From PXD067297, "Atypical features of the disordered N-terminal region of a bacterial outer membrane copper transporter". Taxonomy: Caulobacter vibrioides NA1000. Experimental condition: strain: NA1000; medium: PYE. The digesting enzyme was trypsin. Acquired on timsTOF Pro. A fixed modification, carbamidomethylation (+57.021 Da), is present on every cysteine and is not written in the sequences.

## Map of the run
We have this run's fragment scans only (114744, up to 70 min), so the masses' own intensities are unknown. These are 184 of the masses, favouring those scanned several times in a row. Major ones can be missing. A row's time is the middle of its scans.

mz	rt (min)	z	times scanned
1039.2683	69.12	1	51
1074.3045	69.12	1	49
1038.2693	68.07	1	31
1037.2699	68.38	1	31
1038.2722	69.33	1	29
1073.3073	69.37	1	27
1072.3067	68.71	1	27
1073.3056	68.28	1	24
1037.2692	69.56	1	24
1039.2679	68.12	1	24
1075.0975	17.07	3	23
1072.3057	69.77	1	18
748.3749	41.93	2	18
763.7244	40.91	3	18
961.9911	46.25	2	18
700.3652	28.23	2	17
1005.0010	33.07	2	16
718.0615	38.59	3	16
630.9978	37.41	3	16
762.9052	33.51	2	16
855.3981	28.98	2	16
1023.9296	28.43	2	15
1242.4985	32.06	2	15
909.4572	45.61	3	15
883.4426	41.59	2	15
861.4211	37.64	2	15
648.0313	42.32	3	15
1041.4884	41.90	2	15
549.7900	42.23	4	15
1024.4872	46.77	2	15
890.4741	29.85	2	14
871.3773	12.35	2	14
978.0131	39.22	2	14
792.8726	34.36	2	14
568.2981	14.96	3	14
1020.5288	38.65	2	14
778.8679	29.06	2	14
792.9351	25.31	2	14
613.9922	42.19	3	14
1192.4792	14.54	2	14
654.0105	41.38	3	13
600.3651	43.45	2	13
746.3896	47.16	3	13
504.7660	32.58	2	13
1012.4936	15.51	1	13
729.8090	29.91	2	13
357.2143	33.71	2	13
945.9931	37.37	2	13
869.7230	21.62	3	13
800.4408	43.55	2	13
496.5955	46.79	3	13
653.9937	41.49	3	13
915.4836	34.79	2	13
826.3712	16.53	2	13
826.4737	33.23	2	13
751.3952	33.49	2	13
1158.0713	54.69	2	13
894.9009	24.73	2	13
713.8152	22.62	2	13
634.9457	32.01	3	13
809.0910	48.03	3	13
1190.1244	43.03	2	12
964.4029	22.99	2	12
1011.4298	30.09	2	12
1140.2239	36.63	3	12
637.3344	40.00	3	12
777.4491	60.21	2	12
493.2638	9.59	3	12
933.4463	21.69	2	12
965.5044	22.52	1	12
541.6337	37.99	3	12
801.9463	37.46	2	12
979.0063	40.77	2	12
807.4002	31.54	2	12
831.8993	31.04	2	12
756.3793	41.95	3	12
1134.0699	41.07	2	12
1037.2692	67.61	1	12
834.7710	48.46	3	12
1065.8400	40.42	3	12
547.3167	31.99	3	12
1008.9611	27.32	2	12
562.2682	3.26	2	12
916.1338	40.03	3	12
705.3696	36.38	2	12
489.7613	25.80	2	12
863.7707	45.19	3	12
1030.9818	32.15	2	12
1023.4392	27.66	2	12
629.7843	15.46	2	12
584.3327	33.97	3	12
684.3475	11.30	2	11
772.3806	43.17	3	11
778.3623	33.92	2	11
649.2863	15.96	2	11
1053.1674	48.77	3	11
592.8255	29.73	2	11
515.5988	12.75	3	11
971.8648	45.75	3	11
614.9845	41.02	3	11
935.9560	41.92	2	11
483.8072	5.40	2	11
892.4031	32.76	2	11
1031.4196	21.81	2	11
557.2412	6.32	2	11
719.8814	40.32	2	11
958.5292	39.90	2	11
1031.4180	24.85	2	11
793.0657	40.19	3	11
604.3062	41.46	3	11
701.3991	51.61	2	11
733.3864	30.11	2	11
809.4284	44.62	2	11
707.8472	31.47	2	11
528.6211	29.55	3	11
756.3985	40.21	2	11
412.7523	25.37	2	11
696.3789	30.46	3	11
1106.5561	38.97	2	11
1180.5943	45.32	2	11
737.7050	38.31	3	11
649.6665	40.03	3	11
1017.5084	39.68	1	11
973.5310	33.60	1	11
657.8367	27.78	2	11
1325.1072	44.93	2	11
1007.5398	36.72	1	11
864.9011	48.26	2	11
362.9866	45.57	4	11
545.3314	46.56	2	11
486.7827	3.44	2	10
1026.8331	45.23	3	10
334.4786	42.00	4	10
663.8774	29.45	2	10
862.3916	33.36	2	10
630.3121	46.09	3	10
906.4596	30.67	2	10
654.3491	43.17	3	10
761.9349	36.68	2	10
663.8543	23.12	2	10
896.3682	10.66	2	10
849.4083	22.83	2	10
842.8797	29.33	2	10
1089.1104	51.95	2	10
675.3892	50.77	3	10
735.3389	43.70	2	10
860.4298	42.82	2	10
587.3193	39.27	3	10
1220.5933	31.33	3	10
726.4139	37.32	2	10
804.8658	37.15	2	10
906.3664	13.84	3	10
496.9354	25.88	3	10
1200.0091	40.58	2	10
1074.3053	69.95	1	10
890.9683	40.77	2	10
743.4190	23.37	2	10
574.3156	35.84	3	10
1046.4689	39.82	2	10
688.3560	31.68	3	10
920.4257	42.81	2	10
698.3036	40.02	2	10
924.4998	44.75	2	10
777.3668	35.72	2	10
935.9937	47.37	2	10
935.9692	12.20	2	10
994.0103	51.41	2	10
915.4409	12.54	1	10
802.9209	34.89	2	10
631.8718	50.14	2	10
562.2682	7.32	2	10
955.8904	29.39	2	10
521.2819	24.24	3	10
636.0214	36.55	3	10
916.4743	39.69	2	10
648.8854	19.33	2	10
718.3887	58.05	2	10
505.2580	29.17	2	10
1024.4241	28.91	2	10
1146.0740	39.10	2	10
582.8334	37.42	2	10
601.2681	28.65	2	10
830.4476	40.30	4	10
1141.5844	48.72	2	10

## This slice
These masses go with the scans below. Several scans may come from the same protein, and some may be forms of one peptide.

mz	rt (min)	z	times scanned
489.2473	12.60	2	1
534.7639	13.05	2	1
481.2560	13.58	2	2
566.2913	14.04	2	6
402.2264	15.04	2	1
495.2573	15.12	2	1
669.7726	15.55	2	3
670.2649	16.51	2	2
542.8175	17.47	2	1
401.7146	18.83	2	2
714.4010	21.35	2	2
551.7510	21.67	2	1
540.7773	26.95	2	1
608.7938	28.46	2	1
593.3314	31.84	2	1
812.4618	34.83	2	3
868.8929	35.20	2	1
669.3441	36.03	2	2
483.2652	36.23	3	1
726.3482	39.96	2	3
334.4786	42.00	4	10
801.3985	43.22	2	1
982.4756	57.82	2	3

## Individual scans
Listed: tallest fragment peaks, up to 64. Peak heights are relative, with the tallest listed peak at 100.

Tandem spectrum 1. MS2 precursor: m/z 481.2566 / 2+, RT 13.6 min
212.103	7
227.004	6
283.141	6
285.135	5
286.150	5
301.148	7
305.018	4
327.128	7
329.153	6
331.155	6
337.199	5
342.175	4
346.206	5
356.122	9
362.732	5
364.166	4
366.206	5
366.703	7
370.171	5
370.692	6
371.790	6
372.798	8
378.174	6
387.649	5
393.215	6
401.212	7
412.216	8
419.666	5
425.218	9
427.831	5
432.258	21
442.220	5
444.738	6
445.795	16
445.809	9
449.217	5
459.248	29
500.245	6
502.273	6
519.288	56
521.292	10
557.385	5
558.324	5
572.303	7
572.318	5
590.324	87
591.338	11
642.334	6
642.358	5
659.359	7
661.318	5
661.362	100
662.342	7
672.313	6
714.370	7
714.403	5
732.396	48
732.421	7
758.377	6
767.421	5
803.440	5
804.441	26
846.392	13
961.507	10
Peptide call: GTAAAASSLGR - high
Peak identities:
212.103,b3-H2O
283.141,b4-H2O
301.148,b4
366.703,y8^2
393.215,y9-H2O^2
425.218,b6-H2O
432.258,y4
519.288,y5
572.318,y6-H2O
590.324,y6
661.362,y7
732.396,y8
803.440,y9
961.507,precursor

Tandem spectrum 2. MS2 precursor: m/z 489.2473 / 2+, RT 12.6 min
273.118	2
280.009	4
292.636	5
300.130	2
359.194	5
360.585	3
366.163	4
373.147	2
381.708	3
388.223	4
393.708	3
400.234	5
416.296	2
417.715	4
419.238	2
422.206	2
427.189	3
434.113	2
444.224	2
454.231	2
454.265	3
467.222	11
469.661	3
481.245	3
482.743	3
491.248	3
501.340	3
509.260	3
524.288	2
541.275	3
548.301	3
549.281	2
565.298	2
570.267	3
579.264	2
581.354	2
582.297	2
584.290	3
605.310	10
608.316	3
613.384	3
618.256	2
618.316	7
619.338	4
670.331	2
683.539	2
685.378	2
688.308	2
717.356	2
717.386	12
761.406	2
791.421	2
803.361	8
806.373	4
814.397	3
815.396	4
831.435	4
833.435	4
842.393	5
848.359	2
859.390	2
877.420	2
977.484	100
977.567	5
Peptide call: TDRPAFDR - low
Peak identities:
273.118,y2-NH3
541.275,b5
605.310,y5
670.331,b6-H2O
761.406,y6
803.361,b7
859.390,y7-NH3
977.484,precursor

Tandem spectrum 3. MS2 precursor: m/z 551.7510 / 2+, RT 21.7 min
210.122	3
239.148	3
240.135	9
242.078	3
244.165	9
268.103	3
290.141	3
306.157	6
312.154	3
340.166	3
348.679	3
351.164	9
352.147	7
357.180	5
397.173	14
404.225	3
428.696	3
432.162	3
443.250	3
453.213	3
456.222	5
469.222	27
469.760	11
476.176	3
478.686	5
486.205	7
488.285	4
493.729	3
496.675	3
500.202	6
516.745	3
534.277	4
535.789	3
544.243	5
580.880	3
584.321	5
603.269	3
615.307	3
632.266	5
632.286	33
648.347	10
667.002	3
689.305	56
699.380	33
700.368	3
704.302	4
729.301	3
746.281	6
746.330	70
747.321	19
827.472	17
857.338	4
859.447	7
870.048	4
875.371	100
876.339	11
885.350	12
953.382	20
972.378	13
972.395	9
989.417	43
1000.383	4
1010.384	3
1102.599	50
Peptide call: LNEGGYYMR - high
Peak identities:
210.122,b2-H2O
306.157,y2
357.180,b3
397.173,b4-NH3
453.213,b5-H2O
469.222,y3
486.205,y8-H2O^2
632.286,y4
689.305,y5
729.301,y6-NH3
746.330,y6
875.371,y7
972.395,y8-NH3
989.417,y8

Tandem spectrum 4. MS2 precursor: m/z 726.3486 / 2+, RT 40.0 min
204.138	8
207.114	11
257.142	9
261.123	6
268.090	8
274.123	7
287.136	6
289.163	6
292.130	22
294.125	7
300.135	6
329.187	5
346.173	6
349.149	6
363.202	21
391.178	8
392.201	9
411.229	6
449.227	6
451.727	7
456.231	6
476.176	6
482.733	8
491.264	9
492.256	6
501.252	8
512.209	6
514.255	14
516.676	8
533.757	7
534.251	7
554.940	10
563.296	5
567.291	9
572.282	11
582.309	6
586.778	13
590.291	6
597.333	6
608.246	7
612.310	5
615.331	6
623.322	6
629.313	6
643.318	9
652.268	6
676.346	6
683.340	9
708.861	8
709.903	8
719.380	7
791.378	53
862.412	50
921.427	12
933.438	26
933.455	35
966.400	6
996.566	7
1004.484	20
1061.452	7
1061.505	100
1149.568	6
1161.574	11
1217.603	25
Peptide call: SFGVGAAAYNYFGK - high
Peak identities:
204.138,y2
207.114,a2
274.123,b3-H2O
292.130,b3
349.149,internal AYN
501.252,b6-H2O
572.282,b7-H2O
590.291,b7
643.318,b8-H2O
791.378,y6
862.412,y7
921.427,b10-NH3
933.455,y8
1004.484,y9
1061.505,y10
1217.603,y12

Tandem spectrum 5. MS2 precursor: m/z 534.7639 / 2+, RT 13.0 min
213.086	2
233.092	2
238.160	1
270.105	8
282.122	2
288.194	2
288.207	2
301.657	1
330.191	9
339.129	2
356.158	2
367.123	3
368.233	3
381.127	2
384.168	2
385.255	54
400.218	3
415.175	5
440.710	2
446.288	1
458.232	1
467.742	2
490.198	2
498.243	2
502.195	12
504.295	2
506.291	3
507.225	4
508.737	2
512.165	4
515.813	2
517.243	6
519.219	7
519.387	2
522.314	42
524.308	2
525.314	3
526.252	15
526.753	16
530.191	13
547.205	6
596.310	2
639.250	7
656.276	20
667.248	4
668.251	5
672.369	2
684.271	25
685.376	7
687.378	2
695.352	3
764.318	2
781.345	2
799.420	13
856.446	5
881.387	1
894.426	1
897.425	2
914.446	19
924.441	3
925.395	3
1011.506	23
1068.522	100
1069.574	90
Peptide call: GPDNYHPIR - high
Peak identities:
213.086,internal PD
270.105,b3
288.207,y2
367.123,b4-NH3
368.233,y3-NH3
385.255,y3
400.218,y6^2
415.175,internal NYH
519.219,a5
522.314,y4
526.252,precursor-NH3^2
526.753,precursor-NH3^2+i
530.191,b5-NH3
547.205,b5
656.276,a6
667.248,b6-NH3
684.271,b6
685.376,y5
799.420,y6
894.426,b8
897.425,y7-NH3
914.446,y7
1011.506,y8
1068.522,precursor

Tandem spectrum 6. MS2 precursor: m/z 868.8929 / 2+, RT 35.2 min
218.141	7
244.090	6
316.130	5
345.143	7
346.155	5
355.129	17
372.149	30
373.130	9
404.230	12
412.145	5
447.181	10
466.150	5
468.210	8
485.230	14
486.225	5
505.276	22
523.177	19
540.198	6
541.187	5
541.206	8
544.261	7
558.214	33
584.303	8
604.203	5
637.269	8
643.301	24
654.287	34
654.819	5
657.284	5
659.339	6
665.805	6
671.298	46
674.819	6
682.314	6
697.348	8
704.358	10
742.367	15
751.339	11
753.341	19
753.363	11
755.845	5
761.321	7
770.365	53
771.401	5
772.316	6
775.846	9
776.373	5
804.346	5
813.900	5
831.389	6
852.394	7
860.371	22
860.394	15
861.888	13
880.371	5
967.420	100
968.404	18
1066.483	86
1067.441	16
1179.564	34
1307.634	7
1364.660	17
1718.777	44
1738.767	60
Peptide call: GEGEGQIVSEDMTWAK - high
Peak identities:
244.090,b3
355.129,b4-H2O
372.149,internal GEGQ
373.130,b4
404.230,y3
412.145,b5-H2O
505.276,y4
540.198,b6-H2O
541.187,b6-NH3
558.214,b6
643.301,a7
671.298,b7
742.367,a8
751.339,y6
753.341,b8-NH3
770.365,b8
831.389,y15-H2O^2
860.371,precursor-NH3^2
880.371,y7
967.420,y8
1066.483,y9
1179.564,y10
1307.634,y11
1364.660,y12

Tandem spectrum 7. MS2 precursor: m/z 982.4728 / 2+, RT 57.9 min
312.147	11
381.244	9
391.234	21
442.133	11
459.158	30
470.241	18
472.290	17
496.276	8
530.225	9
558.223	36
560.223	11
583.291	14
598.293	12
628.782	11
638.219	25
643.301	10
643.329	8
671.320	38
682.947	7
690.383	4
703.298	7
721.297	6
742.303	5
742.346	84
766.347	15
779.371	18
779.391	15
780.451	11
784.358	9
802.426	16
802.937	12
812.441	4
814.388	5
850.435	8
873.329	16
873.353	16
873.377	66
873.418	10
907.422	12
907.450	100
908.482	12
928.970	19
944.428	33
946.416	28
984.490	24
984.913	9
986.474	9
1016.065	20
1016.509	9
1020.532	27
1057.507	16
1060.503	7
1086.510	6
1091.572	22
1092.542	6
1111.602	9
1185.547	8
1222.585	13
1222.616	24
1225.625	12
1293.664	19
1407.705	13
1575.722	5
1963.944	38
Peptide call: DMDPVLAMALGAGETTPFK - high
Peak identities:
391.234,y3
459.158,b4
530.225,a5
558.223,b5
671.320,b6
742.346,b7
779.391,y7
850.435,y8
873.377,b8
907.450,y9
944.428,b9
1020.532,y10
1057.507,b10
1091.572,y11
1185.547,b12
1222.616,y12
1293.664,y13
1963.944,precursor

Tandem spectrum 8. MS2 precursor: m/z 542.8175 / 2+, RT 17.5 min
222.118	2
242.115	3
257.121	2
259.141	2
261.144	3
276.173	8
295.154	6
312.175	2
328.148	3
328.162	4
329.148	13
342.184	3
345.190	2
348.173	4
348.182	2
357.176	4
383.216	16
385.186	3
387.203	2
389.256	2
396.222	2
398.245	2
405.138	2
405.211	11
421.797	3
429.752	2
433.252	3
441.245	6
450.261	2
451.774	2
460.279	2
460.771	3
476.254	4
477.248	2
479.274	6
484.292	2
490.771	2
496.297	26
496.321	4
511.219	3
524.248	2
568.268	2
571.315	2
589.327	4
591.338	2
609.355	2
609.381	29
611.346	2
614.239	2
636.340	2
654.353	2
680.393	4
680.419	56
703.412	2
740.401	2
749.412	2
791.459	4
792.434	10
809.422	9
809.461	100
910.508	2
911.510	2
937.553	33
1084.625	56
Peptide call: FKEAILAHR - high
Peak identities:
259.141,b2-NH3
276.173,b2
295.154,y2-NH3
312.175,y2
383.216,y3
387.203,b3-H2O
396.222,y7-H2O^2
405.211,b3
460.279,y8-H2O^2
460.771,y8-NH3^2
476.254,b4
479.274,y4-NH3
496.297,y4
571.315,b5-H2O
589.327,b5
609.381,y5
680.419,y6
791.459,y7-H2O
792.434,y7-NH3
809.461,y7
910.508,b8
911.510,b8+i
937.553,y8
1084.625,precursor

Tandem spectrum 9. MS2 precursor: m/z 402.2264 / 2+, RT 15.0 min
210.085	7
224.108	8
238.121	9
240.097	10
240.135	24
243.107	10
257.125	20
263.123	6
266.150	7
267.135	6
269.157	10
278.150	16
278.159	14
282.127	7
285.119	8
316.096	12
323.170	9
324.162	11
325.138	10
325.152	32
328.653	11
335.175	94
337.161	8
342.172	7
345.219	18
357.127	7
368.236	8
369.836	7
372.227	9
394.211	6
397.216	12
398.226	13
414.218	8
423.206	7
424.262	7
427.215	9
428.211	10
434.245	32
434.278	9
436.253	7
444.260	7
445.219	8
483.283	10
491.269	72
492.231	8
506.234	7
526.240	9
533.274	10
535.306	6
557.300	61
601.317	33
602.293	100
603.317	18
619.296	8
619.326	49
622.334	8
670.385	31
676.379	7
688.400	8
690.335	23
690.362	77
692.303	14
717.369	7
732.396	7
Peptide call: LAQGVGMK - high
Peak identities:
257.125,internal AQG
278.150,y2
335.175,y3
434.245,y4
491.269,y5
602.293,y6-NH3
619.326,y6
690.362,y7

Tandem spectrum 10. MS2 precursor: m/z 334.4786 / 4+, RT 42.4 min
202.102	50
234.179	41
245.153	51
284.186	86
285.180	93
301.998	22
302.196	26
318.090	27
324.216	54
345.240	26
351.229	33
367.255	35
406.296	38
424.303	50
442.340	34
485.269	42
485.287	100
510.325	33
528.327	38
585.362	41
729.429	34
Peptide call: no peptide assigned

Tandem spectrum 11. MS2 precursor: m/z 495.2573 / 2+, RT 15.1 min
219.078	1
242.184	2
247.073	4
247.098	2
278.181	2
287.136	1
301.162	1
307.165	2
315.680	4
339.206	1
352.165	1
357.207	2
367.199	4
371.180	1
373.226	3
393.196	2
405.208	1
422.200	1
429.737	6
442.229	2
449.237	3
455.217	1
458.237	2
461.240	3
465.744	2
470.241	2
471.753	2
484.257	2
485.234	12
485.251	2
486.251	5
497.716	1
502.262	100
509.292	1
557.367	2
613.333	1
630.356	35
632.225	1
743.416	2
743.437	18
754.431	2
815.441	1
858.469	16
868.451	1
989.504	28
Peptide call: MDLKPTER - high
Peak identities:
219.078,a2
242.184,internal LK
247.073,b2
287.136,y2-NH3
307.165,y5-NH3^2
315.680,y5^2
405.208,y3
429.737,y7^2
470.241,b4-H2O
484.257,y4-H2O
485.234,y4-NH3
486.251,precursor-H2O^2
502.262,y4
613.333,y5-NH3
630.356,y5
743.437,y6
858.469,y7
989.504,precursor

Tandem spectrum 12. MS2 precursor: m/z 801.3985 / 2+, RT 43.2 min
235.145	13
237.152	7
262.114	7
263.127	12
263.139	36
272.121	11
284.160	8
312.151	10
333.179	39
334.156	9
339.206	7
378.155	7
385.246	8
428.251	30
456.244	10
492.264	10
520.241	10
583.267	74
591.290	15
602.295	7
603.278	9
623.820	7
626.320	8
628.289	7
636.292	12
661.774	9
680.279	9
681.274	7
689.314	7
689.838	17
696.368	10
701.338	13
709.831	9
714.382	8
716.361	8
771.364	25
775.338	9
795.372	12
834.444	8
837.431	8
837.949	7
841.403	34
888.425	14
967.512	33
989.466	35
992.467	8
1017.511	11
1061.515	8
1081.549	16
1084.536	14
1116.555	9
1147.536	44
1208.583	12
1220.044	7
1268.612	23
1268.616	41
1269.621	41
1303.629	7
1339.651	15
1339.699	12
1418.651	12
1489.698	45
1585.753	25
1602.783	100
Peptide call: VYAWDGTLIGEYSK - fairly high
Peak identities:
235.145,a2
263.139,b2
385.246,internal GTLI
583.267,y5
775.338,b7-H2O
888.425,b8-H2O
967.512,y9
1268.616,y11
1269.621,y11+i
1339.651,y12

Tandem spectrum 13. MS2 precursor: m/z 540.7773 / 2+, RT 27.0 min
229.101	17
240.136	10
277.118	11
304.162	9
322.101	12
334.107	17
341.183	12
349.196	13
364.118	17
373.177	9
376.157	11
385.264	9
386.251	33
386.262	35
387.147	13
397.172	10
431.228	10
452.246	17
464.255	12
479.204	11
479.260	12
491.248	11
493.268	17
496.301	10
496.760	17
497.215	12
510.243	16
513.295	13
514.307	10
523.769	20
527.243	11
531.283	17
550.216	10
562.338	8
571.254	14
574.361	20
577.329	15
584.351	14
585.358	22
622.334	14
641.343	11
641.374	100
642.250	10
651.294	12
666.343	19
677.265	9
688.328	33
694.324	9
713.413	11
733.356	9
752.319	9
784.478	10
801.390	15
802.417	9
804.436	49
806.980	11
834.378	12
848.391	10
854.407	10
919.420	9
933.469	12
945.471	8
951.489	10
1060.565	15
Peptide call: EFYGAQPLR - high
Peak identities:
277.118,b2
584.351,y5
641.374,y6
804.436,y7

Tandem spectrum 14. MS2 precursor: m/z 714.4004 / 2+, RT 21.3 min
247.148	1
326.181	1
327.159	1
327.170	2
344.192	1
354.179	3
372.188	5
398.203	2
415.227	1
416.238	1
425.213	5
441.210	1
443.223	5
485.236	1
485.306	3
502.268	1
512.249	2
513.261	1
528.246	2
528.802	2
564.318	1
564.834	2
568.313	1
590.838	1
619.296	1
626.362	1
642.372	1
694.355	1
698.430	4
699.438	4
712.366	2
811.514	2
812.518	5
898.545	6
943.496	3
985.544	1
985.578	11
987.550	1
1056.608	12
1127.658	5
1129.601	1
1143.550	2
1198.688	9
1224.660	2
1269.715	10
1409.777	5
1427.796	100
Compared with scan 1, the neutral mass is about 466.29 Da heavier. Shifted by that mass: that scan's y4 to 898.545 (y9 here), y5 to 985.578 (y10 here), y6 to 1056.608 (y11 here), y7 to 1127.658 (y12 here), y8 to 1198.688 (y13 here).
Peptide call: GTAAAASSLGRPLAGK - high
Peak identities:
344.192,a5
354.179,b5-H2O
372.188,b5
415.227,a6
425.213,b6-H2O
443.223,b6
485.306,y5
512.249,b7-H2O
528.802,y11^2
568.313,b13-H2O^2
590.838,y13-H2O^2
626.362,y14-H2O^2
698.430,y7
712.366,b9-H2O
811.514,y8
898.545,y9
943.496,b11
985.578,y10
1056.608,y11
1127.658,y12
1198.688,y13
1224.660,b14
1269.715,y14
1427.796,precursor

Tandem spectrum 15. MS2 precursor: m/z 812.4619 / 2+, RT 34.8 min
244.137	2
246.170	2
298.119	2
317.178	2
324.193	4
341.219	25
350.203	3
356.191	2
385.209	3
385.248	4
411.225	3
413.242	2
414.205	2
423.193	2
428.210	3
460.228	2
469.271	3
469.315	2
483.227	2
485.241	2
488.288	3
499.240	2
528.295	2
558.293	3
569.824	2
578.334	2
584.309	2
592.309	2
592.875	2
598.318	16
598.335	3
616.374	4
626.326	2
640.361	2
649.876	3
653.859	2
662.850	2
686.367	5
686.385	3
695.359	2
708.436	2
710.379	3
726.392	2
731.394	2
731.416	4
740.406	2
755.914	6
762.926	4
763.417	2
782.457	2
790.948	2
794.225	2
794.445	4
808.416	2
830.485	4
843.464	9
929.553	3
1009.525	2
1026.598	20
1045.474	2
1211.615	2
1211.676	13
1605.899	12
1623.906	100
Peptide call: VALEGQPVVDFKPPK - high
Peak identities:
324.193,y3-NH3
341.219,y3
385.248,a4
411.225,internal PVVD
413.242,b4
469.315,y4
558.293,internal PVVDF
598.318,b6
616.374,y5
686.385,internal PVVDFK
695.359,b7
731.416,y6
762.926,y14^2
794.445,b8
830.485,y7
929.553,y8
1026.598,y9
1211.676,y11
1623.906,precursor

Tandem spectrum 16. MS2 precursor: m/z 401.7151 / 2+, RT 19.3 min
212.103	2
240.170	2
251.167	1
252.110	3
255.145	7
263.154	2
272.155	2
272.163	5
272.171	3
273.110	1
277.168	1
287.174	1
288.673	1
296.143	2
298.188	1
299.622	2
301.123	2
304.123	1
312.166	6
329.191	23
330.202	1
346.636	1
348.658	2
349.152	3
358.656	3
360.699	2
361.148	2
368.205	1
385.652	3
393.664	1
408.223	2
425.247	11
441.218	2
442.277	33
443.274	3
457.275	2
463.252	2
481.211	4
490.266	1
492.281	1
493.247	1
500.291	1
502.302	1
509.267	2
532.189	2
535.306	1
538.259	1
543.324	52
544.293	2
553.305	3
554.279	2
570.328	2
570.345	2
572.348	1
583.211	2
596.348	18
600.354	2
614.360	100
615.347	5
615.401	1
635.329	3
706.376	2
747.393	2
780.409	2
Peptide call: GMATLGPR - high
Peak identities:
255.145,y2-NH3
272.163,y5^2
272.171,y2
312.166,y3-NH3
329.191,y3
361.148,b4
425.247,y4-NH3
442.277,y4
543.324,y5
596.348,y6-H2O
614.360,y6

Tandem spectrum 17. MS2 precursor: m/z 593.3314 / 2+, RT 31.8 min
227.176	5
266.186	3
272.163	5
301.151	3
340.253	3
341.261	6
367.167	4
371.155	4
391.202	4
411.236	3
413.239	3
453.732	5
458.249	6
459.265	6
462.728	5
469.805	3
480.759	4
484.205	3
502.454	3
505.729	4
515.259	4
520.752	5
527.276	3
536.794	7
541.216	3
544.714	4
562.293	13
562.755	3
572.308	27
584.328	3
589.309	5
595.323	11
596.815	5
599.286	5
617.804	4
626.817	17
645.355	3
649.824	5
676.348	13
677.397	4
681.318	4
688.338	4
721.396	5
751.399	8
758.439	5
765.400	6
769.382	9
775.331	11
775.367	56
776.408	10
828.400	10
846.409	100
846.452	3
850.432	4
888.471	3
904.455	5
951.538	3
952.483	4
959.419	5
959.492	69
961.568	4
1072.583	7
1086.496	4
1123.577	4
Peptide call: LLLASDNLGNR - high
Peak identities:
227.176,b2
272.163,internal LAS
340.253,b3
459.265,y4
536.794,y10^2
584.328,precursor-H2O^2
688.338,y6
775.367,y7
828.400,y8-H2O
846.409,y8
959.492,y9
1072.583,y10

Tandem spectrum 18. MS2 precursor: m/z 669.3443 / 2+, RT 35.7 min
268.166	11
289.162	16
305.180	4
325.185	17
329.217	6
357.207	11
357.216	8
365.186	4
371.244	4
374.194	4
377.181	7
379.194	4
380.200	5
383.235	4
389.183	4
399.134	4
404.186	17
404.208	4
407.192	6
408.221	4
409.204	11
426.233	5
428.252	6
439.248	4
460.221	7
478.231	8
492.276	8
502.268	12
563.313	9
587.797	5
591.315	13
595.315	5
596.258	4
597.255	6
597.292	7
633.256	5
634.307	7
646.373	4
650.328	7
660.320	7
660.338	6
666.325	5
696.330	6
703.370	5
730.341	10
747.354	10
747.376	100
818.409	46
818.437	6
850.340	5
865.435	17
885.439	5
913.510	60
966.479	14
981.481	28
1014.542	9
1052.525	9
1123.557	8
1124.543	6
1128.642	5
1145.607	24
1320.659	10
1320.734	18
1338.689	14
Peptide call: LTAAYAPFVN[Deamidated]GGR - high
Peak identities:
268.166,b3-H2O
289.162,y3
329.217,a4
357.216,b4
374.194,y7^2
377.181,internal AAYA
404.186,y4
407.192,internal TAAY
502.268,b5-H2O
591.315,b6
650.328,y6
660.338,precursor-H2O^2
747.376,y7
818.409,y8
981.481,y9
1052.525,y10
1123.557,y11

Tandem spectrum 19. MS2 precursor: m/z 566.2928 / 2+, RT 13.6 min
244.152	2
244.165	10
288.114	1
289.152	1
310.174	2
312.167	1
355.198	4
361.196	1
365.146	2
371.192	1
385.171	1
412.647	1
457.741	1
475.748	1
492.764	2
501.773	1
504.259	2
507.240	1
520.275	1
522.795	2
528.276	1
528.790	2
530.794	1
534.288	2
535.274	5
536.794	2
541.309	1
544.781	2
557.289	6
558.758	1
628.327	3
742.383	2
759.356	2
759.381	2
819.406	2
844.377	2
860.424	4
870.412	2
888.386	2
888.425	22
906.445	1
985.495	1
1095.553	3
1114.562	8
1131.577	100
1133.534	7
Peptide call: EAFRPGTEPK - fairly high
Peak identities:
244.165,y2
355.198,y3-H2O
371.192,b7-H2O^2
385.171,internal PGTE
457.741,y8-NH3^2
492.764,y9-H2O^2
501.773,y9^2
504.259,b4
557.289,precursor-H2O^2
628.327,y6
759.381,b7
860.424,a8
870.412,b8-H2O
888.425,b8
1131.577,precursor

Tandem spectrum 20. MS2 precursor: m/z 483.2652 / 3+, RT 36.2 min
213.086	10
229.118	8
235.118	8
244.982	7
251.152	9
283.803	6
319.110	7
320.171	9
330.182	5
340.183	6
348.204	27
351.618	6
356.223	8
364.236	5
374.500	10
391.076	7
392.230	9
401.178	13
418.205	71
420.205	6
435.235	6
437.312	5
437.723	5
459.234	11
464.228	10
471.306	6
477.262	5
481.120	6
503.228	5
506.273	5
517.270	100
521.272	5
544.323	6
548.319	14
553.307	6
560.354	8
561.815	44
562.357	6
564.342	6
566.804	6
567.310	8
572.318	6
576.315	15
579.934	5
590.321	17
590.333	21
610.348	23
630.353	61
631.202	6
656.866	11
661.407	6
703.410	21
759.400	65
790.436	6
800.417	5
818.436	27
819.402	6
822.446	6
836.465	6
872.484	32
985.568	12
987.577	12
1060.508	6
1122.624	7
Peptide call: VEPHLIELVQDR - high
Peak identities:
229.118,b2
235.118,internal PH
251.152,internal HL
348.204,internal PHL
364.236,internal HLI
401.178,y3-NH3
418.205,y3
477.262,precursor-H2O^3
517.270,y4
548.319,a5
553.307,y9-NH3^2
561.815,y9^2
576.315,b5
590.333,internal PHLIE
610.348,y10^2
630.353,y5
703.410,internal PHLIEL
759.400,y6
818.436,b7
872.484,y7
985.568,y8
1122.624,y9

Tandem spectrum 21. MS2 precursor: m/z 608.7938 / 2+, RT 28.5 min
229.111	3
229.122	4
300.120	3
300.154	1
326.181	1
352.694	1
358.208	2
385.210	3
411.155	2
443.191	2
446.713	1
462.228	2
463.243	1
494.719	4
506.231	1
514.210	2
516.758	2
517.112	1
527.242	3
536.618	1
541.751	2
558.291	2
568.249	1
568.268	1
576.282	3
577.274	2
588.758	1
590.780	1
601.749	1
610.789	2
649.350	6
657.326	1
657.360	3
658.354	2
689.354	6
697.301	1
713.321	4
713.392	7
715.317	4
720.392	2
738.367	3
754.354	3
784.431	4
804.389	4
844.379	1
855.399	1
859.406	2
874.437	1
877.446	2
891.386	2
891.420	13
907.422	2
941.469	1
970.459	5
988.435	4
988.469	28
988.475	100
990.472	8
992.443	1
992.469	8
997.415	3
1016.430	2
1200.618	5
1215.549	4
Peptide call: VEPSDLNWEK - high
Peak identities:
229.122,b2
300.120,internal PSD
462.228,y3
527.242,internal PSDLN
576.282,y4
689.354,y5
713.321,internal PSDLNW
804.389,y6
891.420,y7
970.459,y8-H2O
988.475,y8

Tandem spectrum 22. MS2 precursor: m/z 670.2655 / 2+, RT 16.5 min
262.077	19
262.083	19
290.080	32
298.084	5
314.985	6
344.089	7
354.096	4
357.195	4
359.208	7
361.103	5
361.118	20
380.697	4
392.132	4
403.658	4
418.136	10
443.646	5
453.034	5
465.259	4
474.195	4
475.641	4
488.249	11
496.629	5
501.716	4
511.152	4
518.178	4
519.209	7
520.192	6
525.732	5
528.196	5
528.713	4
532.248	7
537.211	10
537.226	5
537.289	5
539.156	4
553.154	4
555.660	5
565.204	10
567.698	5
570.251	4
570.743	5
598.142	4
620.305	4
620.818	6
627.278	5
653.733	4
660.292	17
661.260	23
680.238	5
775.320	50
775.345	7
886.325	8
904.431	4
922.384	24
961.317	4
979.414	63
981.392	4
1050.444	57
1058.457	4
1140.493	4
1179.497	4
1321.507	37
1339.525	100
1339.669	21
Peptide call: CEAGFN[Deamidated]GDESPR - high
Peak identities:
262.083,a2
290.080,b2
359.208,y3
361.118,b3
418.136,b4
488.249,y4
525.732,y10^2
537.211,a5
565.204,b5
660.292,y6
661.260,precursor-H2O^2
680.238,b6
775.320,y7
922.384,y8
979.414,y9
1050.444,y10
1179.497,y11
1339.525,precursor

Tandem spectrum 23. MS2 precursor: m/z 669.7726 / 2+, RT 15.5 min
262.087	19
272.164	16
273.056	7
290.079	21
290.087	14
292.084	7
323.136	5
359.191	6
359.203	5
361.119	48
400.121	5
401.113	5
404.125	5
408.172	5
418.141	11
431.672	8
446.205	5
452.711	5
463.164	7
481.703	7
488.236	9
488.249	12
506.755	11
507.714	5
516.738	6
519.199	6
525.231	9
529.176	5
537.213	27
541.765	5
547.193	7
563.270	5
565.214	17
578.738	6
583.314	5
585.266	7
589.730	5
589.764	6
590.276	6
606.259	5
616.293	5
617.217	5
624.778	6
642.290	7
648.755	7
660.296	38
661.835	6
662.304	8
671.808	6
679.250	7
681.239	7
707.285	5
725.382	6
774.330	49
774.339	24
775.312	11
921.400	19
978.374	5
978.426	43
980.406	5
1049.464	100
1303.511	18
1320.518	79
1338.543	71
Relative to scan 22, the neutral mass is about 0.99 Da lighter. Shared peaks include scan 22's b2, b3, b4, b5, y3, y4 and y6. Shifted by that mass: scan 22's b6 to 679.250, y7 to 774.339, y8 to 921.400, y9 to 978.426, y10 to 1049.464.
Peptide call: CEAGFNGDESPR - high
Peak identities:
262.087,a2
290.079,b2
359.203,y3
361.119,b3
400.121,b4-H2O
418.141,b4
488.249,y4
525.231,y10^2
537.213,a5
547.193,b5-H2O
565.214,b5
585.266,y5-H2O
589.764,y11^2
642.290,y6-H2O
660.296,y6
679.250,b6
774.339,y7
921.400,y8
978.426,y9
1049.464,y10
1338.543,precursor

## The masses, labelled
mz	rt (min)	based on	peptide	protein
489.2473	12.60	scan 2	TDRPAFDR (uncertain)	BetA-family choline dehydrogenase (A0A0H3C784), if the peptide is right
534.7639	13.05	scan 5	GPDNYHPIR	pbpY
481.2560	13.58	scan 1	GTAAAASSLGR	pbpY
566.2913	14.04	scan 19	EAFRPGTEPK	pbpY
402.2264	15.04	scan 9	LAQGVGMK	pbpY
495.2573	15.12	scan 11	MDLKPTER	pbpY
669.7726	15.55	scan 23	CEAGFNGDESPR	pbpY
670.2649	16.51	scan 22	CEAGFN[Deamidated]GDESPR	pbpY
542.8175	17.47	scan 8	FKEAILAHR	pbpY
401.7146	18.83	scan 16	GMATLGPR	pbpY
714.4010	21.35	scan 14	GTAAAASSLGRPLAGK	pbpY
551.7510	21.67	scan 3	LNEGGYYMR	pbpY
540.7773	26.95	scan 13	EFYGAQPLR	pbpY
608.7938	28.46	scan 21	VEPSDLNWEK	pbpY
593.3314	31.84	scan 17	LLLASDNLGNR	BetA-family choline dehydrogenase (A0A0H3C784)
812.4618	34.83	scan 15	VALEGQPVVDFKPPK	pbpY
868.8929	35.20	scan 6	GEGEGQIVSEDMTWAK	pbpY
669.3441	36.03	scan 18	LTAAYAPFVN[Deamidated]GGR	pbpY
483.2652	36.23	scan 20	VEPHLIELVQDR	pbpY
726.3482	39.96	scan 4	SFGVGAAAYNYFGK	pbpY
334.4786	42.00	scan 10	unlabelled	-
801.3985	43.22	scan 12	VYAWDGTLIGEYSK	pbpY
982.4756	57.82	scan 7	DMDPVLAMALGAGETTPFK	pbpY

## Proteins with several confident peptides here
- Scans 1, 3, 4, 5, 6, 7, 8, 9, 11, 12, 13, 14, 15, 16, 18, 19, 20, 21, 22 and 23: 19 peptides of Penicillin-binding protein 1A (pbpY, A0A0H3C958). These scans cover residues 1-8, 56-69, 150-158, 182-195, 214-222, 282-298, 333-342, 373-388, 501-509, 523-530, 544-575, 577-588, 604-615, 643-658, 711-725 and 737-746 of its 789 residues.